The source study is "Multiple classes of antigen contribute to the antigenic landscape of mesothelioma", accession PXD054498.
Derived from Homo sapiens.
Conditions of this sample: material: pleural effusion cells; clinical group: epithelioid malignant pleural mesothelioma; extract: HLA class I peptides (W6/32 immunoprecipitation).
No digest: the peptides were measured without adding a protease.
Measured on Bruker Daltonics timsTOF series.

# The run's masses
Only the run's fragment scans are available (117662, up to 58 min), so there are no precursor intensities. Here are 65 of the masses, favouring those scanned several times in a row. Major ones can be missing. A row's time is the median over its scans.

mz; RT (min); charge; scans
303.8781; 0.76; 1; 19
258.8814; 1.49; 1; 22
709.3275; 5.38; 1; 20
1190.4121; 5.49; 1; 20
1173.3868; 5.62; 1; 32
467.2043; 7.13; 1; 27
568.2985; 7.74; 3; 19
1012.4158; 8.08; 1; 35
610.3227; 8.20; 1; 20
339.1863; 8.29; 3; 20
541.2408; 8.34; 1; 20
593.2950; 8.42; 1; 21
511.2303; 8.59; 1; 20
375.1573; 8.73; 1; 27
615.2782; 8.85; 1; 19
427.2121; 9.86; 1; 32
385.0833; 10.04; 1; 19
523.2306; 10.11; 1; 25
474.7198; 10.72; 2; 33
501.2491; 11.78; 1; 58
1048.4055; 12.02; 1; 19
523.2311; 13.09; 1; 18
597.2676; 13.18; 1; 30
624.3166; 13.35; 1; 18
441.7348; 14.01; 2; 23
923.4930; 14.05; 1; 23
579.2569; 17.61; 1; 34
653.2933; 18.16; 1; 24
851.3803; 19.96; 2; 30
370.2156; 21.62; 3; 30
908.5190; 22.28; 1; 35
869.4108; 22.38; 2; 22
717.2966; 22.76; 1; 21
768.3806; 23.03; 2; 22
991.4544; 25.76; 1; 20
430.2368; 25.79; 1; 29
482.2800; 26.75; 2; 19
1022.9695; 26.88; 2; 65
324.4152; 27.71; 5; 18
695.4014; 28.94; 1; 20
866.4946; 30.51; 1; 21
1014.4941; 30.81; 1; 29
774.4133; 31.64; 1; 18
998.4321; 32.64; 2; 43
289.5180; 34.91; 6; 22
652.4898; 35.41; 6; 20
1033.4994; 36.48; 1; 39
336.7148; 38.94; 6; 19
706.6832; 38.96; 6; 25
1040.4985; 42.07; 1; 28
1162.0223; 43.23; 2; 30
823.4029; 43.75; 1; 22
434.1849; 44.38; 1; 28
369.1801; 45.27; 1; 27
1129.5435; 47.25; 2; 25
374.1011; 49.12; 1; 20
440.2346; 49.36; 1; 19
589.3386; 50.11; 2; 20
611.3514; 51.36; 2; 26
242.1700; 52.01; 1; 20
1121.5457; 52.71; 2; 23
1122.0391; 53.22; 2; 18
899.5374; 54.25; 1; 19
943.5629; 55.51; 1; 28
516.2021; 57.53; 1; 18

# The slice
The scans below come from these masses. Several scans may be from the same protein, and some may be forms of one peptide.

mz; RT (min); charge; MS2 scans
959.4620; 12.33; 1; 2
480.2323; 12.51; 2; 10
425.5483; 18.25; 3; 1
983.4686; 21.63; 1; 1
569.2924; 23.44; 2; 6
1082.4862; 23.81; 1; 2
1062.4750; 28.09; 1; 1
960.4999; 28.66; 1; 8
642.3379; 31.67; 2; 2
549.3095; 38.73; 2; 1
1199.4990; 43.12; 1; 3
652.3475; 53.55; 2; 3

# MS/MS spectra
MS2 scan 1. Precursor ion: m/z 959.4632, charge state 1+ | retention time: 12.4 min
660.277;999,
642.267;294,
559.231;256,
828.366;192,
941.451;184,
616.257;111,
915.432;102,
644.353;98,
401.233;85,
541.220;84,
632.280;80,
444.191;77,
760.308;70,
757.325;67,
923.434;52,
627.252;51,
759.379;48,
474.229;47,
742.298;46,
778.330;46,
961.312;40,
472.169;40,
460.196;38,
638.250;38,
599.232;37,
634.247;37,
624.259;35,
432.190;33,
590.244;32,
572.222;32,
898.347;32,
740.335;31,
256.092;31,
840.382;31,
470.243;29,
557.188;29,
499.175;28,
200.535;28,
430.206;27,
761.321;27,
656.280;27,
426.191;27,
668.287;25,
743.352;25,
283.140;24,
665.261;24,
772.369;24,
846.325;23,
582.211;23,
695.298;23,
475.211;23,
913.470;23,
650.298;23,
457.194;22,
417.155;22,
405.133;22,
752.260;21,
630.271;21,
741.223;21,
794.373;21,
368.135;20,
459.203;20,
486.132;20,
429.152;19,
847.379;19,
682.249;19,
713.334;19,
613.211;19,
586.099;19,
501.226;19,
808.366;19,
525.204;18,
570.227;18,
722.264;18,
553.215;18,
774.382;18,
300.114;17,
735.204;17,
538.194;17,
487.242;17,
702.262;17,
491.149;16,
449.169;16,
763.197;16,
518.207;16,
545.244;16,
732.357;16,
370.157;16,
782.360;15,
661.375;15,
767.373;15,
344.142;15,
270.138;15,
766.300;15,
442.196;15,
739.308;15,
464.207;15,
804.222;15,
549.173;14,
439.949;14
Ions assigned: y4 = 401.23; y6 = 644.35; y7 = 759.38; b5 = 559.23; b6 = 660.28; b7 = 757.33; b8 = 828.37; b4-H2O = 426.19; b5-H2O = 541.22; b6-H2O = 642.27; b7-H2O = 739.31; a6 = 632.28; p-H2O = 941.45; int(TPA) = 270.14; int(DKDT) = 460.20
Proposed peptide: AEDKDTPAL [99%]
Protein: E3 ubiquitin-protein ligase HUWE1 (HUWE1, Q7Z6Z7)

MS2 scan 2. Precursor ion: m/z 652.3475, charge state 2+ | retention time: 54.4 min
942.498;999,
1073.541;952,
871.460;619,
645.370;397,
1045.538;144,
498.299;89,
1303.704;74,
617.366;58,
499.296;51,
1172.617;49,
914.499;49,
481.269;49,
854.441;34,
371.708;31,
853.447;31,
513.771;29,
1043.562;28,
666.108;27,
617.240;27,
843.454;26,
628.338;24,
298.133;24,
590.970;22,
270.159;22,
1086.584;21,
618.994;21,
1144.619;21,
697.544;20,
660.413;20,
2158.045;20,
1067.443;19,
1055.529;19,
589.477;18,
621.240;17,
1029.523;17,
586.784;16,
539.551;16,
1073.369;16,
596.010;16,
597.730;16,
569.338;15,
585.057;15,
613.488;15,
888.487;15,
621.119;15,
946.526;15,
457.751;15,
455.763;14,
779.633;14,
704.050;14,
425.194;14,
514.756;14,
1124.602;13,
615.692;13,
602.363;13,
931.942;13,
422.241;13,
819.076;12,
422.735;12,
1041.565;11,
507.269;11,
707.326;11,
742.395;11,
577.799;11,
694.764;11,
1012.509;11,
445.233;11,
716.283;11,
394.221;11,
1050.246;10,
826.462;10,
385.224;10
Ions assigned: b4 = 498.30; b5 = 645.37; b6++ = 371.71; b7 = 871.46; b8 = 942.50; b9 = 1073.54; b10 = 1172.62; b4-NH3 = 481.27; b5-NH3 = 628.34; b7-H2O = 853.45; b7-NH3 = 854.44; b9-H2O = 1055.53; b10-H2O++ = 577.80; a5 = 617.37; a7 = 843.45; a8 = 914.50; a9 = 1045.54; a10 = 1144.62; p = 1303.70; int(PEA) = 298.13; b4 13C = 499.30
Proposed peptide: RLLDFPEAMVL [99%]
Protein: Cullin-9 (CUL9, Q8IWT3)

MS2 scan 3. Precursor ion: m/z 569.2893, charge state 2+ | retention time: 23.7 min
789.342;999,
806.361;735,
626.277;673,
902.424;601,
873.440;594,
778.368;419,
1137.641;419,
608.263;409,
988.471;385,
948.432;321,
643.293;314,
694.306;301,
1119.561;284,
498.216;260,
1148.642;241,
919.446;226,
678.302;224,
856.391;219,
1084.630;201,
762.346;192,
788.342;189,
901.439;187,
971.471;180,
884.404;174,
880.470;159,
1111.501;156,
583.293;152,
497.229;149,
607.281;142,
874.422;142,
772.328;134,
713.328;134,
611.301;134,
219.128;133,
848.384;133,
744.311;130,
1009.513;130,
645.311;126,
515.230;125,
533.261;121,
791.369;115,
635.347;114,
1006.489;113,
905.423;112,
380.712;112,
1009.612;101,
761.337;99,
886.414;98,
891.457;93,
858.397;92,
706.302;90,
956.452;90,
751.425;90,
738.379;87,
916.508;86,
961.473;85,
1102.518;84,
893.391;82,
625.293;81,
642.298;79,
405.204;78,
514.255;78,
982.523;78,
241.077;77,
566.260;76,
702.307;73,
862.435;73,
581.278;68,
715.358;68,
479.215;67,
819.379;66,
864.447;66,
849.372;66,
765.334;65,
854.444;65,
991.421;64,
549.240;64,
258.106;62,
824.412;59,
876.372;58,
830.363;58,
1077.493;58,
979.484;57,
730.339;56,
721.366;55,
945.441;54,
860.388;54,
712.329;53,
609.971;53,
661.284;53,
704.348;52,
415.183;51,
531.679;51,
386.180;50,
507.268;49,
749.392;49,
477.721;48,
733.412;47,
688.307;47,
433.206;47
Ions assigned: y2 = 219.13; y6 = 751.43; y7 = 880.47; y8 = 1009.51; b2 = 258.11; b4 = 515.23; b5 = 643.29; b6 = 806.36; b7 = 919.45; b8 = 1006.49; y6-H2O = 733.41; b2-NH3 = 241.08; b4-H2O = 497.23; b4-NH3 = 498.22; b5-H2O = 625.29; b5-NH3 = 626.28; b6-H2O = 788.34; b6-NH3 = 789.34; b7-H2O = 901.44; b7-NH3 = 902.42; b8-H2O = 988.47; a6 = 778.37; a7 = 891.46; int(QYI) = 405.20
Proposed peptide: QEEKQYISL [99%]
Protein: KATNB1-like protein 1 (KATNBL1, Q9H079)

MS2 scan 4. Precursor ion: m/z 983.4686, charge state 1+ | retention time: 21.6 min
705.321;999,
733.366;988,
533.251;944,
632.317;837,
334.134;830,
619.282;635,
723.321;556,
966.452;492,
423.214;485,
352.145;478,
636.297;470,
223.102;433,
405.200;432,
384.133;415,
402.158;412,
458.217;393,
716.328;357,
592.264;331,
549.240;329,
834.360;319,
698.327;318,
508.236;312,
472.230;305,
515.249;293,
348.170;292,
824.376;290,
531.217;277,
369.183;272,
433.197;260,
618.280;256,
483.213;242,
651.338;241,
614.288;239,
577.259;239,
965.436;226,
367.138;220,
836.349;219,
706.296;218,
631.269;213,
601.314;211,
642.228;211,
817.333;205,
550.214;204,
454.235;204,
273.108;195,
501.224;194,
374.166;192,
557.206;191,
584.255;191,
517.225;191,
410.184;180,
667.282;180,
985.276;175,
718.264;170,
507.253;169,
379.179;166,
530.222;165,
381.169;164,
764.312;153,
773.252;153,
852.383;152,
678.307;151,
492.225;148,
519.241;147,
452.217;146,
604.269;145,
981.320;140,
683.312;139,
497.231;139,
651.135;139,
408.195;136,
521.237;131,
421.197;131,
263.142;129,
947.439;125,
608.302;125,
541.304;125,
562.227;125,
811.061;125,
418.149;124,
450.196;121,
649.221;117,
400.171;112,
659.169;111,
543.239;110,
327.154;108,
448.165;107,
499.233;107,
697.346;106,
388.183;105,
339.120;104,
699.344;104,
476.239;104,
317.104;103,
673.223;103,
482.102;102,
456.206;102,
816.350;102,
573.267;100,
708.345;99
Ions assigned: y3 = 348.17; y4 = 476.24; y5 = 533.25; y6 = 632.32; y7 = 733.37; b3 = 352.15; b5 = 508.24; b6 = 636.30; b7 = 723.32; b8 = 852.38; y4-H2O = 458.22; y5-H2O = 515.25; y7-NH3 = 716.33; b4-H2O = 433.20; b6-H2O = 618.28; b6-NH3 = 619.28; b7-H2O = 705.32; b7-NH3 = 706.30; b8-H2O = 834.36; a2 = 223.10; a6 = 608.30; a8 = 824.38; p-H2O = 965.44; p-NH3 = 966.45; int(GQSE) = 402.16
Proposed peptide: SYTVGQSEL [99%]
Protein: E3 ubiquitin-protein ligase HUWE1 (HUWE1, Q7Z6Z7)

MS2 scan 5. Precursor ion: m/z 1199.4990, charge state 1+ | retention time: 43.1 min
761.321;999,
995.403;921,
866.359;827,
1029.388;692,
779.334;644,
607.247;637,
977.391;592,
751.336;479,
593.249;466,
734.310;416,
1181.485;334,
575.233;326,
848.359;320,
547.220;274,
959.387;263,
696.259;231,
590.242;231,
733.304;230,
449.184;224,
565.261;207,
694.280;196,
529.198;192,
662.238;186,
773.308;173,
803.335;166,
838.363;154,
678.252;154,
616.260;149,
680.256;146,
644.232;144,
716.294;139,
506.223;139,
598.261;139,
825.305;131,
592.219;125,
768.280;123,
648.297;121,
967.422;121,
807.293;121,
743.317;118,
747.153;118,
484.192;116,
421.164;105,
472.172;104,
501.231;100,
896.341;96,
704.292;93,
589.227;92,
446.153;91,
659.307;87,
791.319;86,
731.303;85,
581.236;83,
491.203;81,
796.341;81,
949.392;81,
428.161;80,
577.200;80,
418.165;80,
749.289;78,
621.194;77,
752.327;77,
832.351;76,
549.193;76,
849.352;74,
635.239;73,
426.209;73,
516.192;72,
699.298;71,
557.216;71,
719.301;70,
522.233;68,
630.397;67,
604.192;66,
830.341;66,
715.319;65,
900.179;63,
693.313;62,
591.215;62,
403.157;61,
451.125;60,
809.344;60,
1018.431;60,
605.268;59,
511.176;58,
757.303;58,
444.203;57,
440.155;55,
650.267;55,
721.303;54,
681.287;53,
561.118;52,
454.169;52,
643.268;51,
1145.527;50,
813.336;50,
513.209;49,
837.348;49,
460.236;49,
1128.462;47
Ions assigned: y3 = 421.16; y4 = 607.25; y5 = 694.28; y8 = 1029.39; y9 = 1128.46; b5 = 506.22; b6 = 593.25; b7 = 779.33; b8 = 866.36; b9 = 995.40; y3-H2O = 403.16; y6-H2O = 733.30; b6-H2O = 575.23; b7-H2O = 761.32; b8-H2O = 848.36; b9-H2O = 977.39; a6 = 565.26; a7 = 751.34; a8 = 838.36; a9 = 967.42; p-H2O = 1181.49; int(GSWS) = 418.17; a7 13C = 752.33; b8-H2O 13C = 849.35
Proposed peptide: AVYDGSWSEW [99%]
Protein: Thiosulfate sulfurtransferase (TST, Q16762)

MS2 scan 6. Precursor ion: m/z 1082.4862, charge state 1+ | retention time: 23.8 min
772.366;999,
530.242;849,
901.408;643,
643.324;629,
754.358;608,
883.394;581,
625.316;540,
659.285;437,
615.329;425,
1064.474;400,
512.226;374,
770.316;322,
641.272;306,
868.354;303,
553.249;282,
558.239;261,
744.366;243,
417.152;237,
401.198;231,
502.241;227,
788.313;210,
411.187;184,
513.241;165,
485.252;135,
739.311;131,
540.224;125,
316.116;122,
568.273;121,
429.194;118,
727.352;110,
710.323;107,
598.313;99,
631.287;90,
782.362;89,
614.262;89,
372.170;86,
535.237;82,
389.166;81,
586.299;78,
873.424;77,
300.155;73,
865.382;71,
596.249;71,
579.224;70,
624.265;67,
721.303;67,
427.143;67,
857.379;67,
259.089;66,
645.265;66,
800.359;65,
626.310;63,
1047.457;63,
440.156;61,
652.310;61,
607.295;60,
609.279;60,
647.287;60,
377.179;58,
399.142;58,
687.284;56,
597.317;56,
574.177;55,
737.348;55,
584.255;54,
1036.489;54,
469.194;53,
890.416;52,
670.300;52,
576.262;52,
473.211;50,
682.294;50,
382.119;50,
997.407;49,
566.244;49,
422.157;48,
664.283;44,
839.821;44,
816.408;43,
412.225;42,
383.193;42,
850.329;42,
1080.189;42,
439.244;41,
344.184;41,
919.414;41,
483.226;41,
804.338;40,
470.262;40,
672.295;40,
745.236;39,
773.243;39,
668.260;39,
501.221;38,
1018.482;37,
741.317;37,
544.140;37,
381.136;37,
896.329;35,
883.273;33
Ions assigned: y3 = 440.16; y4 = 553.25; y5 = 682.29; y6 = 739.31; y7 = 868.35; b3 = 344.18; b4 = 401.20; b5 = 530.24; b6 = 643.32; b7 = 772.37; b8 = 901.41; y3-H2O = 422.16; y4-H2O = 535.24; y5-H2O = 664.28; y6-H2O = 721.30; y7-H2O = 850.33; b4-H2O = 383.19; b5-H2O = 512.23; b6-H2O = 625.32; b7-H2O = 754.36; b8-H2O = 883.39; a5 = 502.24; a6 = 615.33; a7 = 744.37; a8 = 873.42; p-H2O = 1064.47; int(EE) = 259.09; int(GEL) = 300.16; int(EGE) = 316.12; int(ELE) = 372.17; int(TEGE) = 417.15; int(EGEL) = 429.19; int(ELEE) = 501.22; b6-H2O 13C = 626.31
Proposed peptide: LTEGELEEY [99%]
Protein: Gamma-adducin (ADD3, Q9UEY8)

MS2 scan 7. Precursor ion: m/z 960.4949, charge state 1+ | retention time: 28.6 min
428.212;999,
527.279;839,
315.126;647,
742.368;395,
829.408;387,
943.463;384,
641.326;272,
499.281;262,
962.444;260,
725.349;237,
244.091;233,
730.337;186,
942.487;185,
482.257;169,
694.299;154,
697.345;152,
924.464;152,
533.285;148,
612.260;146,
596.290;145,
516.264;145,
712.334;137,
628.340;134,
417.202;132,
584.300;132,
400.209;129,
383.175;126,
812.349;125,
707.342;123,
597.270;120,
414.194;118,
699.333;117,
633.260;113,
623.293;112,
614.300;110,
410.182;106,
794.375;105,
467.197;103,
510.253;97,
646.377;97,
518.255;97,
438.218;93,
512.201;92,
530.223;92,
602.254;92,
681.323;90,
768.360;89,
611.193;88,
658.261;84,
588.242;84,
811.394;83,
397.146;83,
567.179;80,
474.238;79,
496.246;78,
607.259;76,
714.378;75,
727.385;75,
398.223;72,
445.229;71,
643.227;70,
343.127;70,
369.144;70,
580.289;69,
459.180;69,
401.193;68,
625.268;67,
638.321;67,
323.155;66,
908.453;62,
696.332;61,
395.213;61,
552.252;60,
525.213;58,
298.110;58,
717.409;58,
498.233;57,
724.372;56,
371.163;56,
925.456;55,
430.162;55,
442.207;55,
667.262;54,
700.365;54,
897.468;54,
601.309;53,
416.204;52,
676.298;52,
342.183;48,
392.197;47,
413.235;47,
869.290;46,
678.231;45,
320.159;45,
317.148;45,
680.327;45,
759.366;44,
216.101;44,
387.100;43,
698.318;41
Ions assigned: y5 = 533.29; y6 = 646.38; y7 = 717.41; b2 = 244.09; b3 = 315.13; b4 = 428.21; b5 = 527.28; b6 = 641.33; b7 = 742.37; b8 = 829.41; y4-H2O = 416.20; y4-NH3 = 417.20; y5-NH3 = 516.26; b5-NH3 = 510.25; b7-H2O = 724.37; b7-NH3 = 725.35; b8-H2O = 811.39; a2 = 216.10; a5 = 499.28; a7 = 714.38; p-H2O = 942.49; p-NH3 = 943.46; int(EALV) = 413.24
Proposed peptide: NEALVNTSL [99%]
Protein: Neurobeachin-like protein 1 (NBEAL1, Q6ZS30)

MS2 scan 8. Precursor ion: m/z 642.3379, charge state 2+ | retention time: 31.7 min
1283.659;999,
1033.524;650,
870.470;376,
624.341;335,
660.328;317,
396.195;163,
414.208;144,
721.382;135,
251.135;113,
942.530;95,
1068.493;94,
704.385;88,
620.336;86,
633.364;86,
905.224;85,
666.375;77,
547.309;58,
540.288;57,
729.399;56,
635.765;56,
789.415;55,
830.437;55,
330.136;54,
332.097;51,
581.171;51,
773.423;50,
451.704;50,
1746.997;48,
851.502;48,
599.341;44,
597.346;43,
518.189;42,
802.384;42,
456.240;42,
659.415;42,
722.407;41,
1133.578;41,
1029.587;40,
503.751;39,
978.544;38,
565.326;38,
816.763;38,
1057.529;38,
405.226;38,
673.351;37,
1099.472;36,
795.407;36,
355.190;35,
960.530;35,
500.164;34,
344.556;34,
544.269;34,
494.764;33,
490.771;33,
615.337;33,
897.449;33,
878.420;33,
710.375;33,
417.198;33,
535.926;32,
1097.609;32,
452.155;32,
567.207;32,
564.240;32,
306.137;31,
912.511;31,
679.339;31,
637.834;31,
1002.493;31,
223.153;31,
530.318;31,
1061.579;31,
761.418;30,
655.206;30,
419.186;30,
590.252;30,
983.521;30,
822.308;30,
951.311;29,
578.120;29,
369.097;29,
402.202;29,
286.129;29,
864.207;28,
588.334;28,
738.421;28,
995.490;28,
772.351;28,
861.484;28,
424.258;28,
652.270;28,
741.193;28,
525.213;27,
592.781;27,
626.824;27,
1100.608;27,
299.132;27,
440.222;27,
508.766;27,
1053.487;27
Ions assigned: y2 = 306.14; y5 = 660.33; y6 = 773.42; y7 = 870.47; y8 = 1033.52; b3 = 414.21; b5 = 624.34; b6 = 721.38; b8 = 978.54; b9++ = 540.29; y8-NH3++ = 508.77; b3-H2O = 396.20; b8-H2O = 960.53; b9-H2O = 1061.58; a2 = 223.15; p = 1283.66; int(PKE) = 355.19; int(PKET) = 456.24; int(PLPKE) = 565.33; int(PLPKET) = 666.38
Proposed peptide: HLYPLPKETW [99%]
Protein: Acyloxyacyl hydrolase (AOAH, P28039)

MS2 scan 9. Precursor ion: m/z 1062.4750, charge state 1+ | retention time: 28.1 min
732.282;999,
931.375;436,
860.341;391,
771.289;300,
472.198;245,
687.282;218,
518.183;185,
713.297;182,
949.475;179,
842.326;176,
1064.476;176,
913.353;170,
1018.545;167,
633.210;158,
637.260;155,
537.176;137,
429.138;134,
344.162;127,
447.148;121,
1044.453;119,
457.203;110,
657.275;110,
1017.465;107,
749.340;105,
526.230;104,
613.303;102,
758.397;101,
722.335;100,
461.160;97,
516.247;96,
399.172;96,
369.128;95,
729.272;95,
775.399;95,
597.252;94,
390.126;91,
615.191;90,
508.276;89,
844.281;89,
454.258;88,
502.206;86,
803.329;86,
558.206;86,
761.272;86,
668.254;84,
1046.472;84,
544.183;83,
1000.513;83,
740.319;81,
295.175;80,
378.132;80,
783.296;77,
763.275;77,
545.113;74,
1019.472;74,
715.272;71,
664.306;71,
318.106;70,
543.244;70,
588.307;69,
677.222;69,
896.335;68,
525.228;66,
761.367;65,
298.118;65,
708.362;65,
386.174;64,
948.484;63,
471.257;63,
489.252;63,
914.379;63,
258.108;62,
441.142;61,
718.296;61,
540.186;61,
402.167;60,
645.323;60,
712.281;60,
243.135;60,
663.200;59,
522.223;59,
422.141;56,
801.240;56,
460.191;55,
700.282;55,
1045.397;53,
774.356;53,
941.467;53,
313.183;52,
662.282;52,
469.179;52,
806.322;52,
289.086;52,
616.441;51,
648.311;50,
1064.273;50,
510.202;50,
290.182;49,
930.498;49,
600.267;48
Ions assigned: b3 = 318.11; b4 = 447.15; b5 = 518.18; b6 = 633.21; b7 = 732.28; b8 = 860.34; b9 = 931.38; y3-H2O = 313.18; b6-H2O = 615.19; b8-H2O = 842.33; b9-H2O = 913.35; p-H2O = 1044.45; int(EME) = 390.13; int(EMEA) = 461.16
Proposed peptide: GEMEADVQAL [99%]
Protein: Cullin-9 (CUL9, Q8IWT3)

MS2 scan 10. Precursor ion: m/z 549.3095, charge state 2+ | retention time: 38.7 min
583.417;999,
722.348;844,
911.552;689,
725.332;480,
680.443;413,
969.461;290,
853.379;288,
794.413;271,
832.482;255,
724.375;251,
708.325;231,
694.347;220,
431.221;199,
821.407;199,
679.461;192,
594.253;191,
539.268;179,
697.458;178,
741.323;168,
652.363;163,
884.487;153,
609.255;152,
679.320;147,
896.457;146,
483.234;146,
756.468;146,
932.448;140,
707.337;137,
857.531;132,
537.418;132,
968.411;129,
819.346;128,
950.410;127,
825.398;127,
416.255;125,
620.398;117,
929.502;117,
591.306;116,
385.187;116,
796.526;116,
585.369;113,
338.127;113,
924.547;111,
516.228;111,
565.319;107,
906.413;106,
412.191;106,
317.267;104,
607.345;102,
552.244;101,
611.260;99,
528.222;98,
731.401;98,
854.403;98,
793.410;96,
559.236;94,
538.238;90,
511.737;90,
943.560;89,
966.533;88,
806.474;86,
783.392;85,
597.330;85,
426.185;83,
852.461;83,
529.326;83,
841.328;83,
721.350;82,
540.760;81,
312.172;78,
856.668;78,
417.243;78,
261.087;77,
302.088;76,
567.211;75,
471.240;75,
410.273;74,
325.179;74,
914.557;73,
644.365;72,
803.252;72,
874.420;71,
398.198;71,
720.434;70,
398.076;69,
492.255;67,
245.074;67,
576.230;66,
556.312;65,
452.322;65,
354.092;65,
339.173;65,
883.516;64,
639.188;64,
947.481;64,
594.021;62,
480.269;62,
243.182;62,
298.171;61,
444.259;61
Ions assigned: y5 = 583.42; y6 = 697.46; y7 = 796.53; y8 = 911.55; b7 = 725.33; b9 = 966.53; y6-NH3 = 680.44; b6-H2O = 594.25; b7-H2O = 707.34; b7-NH3 = 708.33; b8-NH3 = 821.41; int(PLIK) = 452.32
Proposed peptide: GEDVNPLIKL [99%]
Protein: DNA mismatch repair protein Msh3 (MSH3, P20585)

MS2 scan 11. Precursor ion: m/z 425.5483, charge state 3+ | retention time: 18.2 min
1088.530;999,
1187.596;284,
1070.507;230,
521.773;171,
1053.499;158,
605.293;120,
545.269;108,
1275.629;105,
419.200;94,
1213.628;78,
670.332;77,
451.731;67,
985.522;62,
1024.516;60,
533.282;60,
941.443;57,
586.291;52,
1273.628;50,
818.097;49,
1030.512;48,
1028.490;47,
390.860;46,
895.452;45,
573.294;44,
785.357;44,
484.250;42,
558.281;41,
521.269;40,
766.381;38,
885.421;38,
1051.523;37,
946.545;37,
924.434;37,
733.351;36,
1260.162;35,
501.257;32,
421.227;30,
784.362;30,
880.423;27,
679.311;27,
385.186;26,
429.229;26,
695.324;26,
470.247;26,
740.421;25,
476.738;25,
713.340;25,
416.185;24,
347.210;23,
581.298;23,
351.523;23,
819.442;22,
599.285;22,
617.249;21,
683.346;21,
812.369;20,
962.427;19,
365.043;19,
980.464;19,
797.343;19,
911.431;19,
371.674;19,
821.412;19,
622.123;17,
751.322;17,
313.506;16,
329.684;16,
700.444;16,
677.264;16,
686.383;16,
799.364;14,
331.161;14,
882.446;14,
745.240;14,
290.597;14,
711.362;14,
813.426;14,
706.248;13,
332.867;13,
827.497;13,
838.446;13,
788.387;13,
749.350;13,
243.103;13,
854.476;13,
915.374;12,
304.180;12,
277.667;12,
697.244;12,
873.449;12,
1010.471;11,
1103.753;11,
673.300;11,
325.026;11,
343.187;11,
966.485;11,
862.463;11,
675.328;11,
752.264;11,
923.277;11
Ions assigned: y4 = 533.28; y5 = 670.33; y6 = 785.36; y7 = 941.44; y8 = 1088.53; y9 = 1187.60; b5 = 605.29; b6++ = 371.67; b9 = 1070.51; y7-NH3 = 924.43; b7-H2O = 880.42; b8-NH3++ = 476.74; b9-NH3 = 1053.50; int(FRD) = 419.20
Proposed peptide: SVFRDHRATW [99%]
Protein: Calpain-15 (CAPN15, O75808)

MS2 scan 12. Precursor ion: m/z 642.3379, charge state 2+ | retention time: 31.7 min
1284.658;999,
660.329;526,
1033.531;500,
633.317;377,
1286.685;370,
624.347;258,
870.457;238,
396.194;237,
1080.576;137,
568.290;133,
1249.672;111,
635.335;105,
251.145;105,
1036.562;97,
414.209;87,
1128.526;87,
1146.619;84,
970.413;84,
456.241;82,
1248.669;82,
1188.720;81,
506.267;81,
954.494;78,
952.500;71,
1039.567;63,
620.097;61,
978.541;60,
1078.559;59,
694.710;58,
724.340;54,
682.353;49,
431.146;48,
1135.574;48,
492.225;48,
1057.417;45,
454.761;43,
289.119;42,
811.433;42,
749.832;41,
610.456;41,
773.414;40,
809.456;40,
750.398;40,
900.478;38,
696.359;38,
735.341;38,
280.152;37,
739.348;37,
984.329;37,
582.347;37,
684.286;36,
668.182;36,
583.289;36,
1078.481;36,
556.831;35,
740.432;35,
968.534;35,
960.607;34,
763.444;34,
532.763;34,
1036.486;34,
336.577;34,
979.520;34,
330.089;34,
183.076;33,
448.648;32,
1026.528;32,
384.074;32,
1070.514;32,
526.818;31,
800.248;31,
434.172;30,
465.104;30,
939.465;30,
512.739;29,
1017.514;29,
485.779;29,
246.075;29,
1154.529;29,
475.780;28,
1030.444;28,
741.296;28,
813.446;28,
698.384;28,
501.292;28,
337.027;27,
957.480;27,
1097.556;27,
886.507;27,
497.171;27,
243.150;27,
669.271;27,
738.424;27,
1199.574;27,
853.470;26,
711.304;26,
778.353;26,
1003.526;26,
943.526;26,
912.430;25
Same precursor as scan 8 and at about the same time. Recurring here: that scan's b3, b5, b8, y5, y6, y7 and y8.
Ions assigned: y5 = 660.33; y6 = 773.41; y7 = 870.46; y8 = 1033.53; y9 = 1146.62; b2 = 251.15; b3 = 414.21; b5 = 624.35; b8 = 978.54; b3-H2O = 396.19; p-H2O++ = 633.32; int(PKET) = 456.24
Proposed peptide: HLYPLPKETW [99%]
Protein: Acyloxyacyl hydrolase (AOAH, P28039)

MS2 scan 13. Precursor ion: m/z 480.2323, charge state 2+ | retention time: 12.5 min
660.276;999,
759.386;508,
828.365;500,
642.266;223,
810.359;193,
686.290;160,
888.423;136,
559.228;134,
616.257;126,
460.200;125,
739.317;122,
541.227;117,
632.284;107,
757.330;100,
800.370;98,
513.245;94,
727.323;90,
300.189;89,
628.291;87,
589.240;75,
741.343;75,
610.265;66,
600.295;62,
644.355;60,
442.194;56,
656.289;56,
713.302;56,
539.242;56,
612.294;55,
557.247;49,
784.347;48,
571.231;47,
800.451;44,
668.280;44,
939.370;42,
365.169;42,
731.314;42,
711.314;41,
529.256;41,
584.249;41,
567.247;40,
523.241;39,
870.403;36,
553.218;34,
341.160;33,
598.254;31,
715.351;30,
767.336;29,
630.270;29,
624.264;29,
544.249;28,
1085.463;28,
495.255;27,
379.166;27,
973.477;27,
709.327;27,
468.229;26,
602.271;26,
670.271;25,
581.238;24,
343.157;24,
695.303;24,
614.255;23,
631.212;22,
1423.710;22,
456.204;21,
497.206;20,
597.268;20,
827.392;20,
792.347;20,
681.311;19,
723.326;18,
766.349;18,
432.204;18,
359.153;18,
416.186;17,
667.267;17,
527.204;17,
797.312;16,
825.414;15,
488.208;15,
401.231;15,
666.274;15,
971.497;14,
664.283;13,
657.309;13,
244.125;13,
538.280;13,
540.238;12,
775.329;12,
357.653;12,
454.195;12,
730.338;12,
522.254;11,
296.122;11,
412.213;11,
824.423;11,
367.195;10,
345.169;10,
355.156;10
The same neutral mass as scan 1, in a different charge state and at about the same time. Recurring here: that scan's b5, b6, b7, b8, y4, y6 and y7.
Ions assigned: y3 = 300.19; y4 = 401.23; y6 = 644.36; y7 = 759.39; y8 = 888.42; b5 = 559.23; b6 = 660.28; b7 = 757.33; b7++ = 379.17; b8 = 828.37; y8-H2O = 870.40; b6-H2O = 642.27; b7-H2O = 739.32; b8-H2O = 810.36; a6 = 632.28; a8 = 800.37; int(DK) = 244.13; int(KDT) = 345.17; int(DKD) = 359.15; int(DKDT) = 460.20
Proposed peptide: AEDKDTPAL [99%]
Protein: E3 ubiquitin-protein ligase HUWE1 (HUWE1, Q7Z6Z7)

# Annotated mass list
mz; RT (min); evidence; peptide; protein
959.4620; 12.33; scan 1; AEDKDTPAL; HUWE1
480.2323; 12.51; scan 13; AEDKDTPAL; HUWE1
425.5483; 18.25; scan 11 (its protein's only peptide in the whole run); SVFRDHRATW; CAPN15 (rests on one peptide)
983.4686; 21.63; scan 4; SYTVGQSEL; HUWE1
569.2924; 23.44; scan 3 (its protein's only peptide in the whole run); QEEKQYISL; KATNBL1 (rests on one peptide)
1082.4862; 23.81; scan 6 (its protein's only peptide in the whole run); LTEGELEEY; ADD3 (rests on one peptide)
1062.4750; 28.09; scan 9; GEMEADVQAL; CUL9
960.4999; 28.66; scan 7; NEALVNTSL; NBEAL1
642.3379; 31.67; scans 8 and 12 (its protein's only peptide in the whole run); HLYPLPKETW; AOAH (rests on one peptide)
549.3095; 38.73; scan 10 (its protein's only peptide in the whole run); GEDVNPLIKL; MSH3 (rests on one peptide)
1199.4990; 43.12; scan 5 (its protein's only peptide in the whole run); AVYDGSWSEW; TST (rests on one peptide)
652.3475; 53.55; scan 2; RLLDFPEAMVL; CUL9

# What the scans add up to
- Scans 1, 4 and 13: 2 peptides of E3 ubiquitin-protein ligase HUWE1 (HUWE1, Q7Z6Z7). These scans cover residues 2093-2101 and 2123-2131 of its 4374 residues.
- Scans 2 and 9: 2 peptides of Cullin-9 (CUL9, Q8IWT3). These scans cover residues 113-122 and 1021-1031 of its 2517 residues.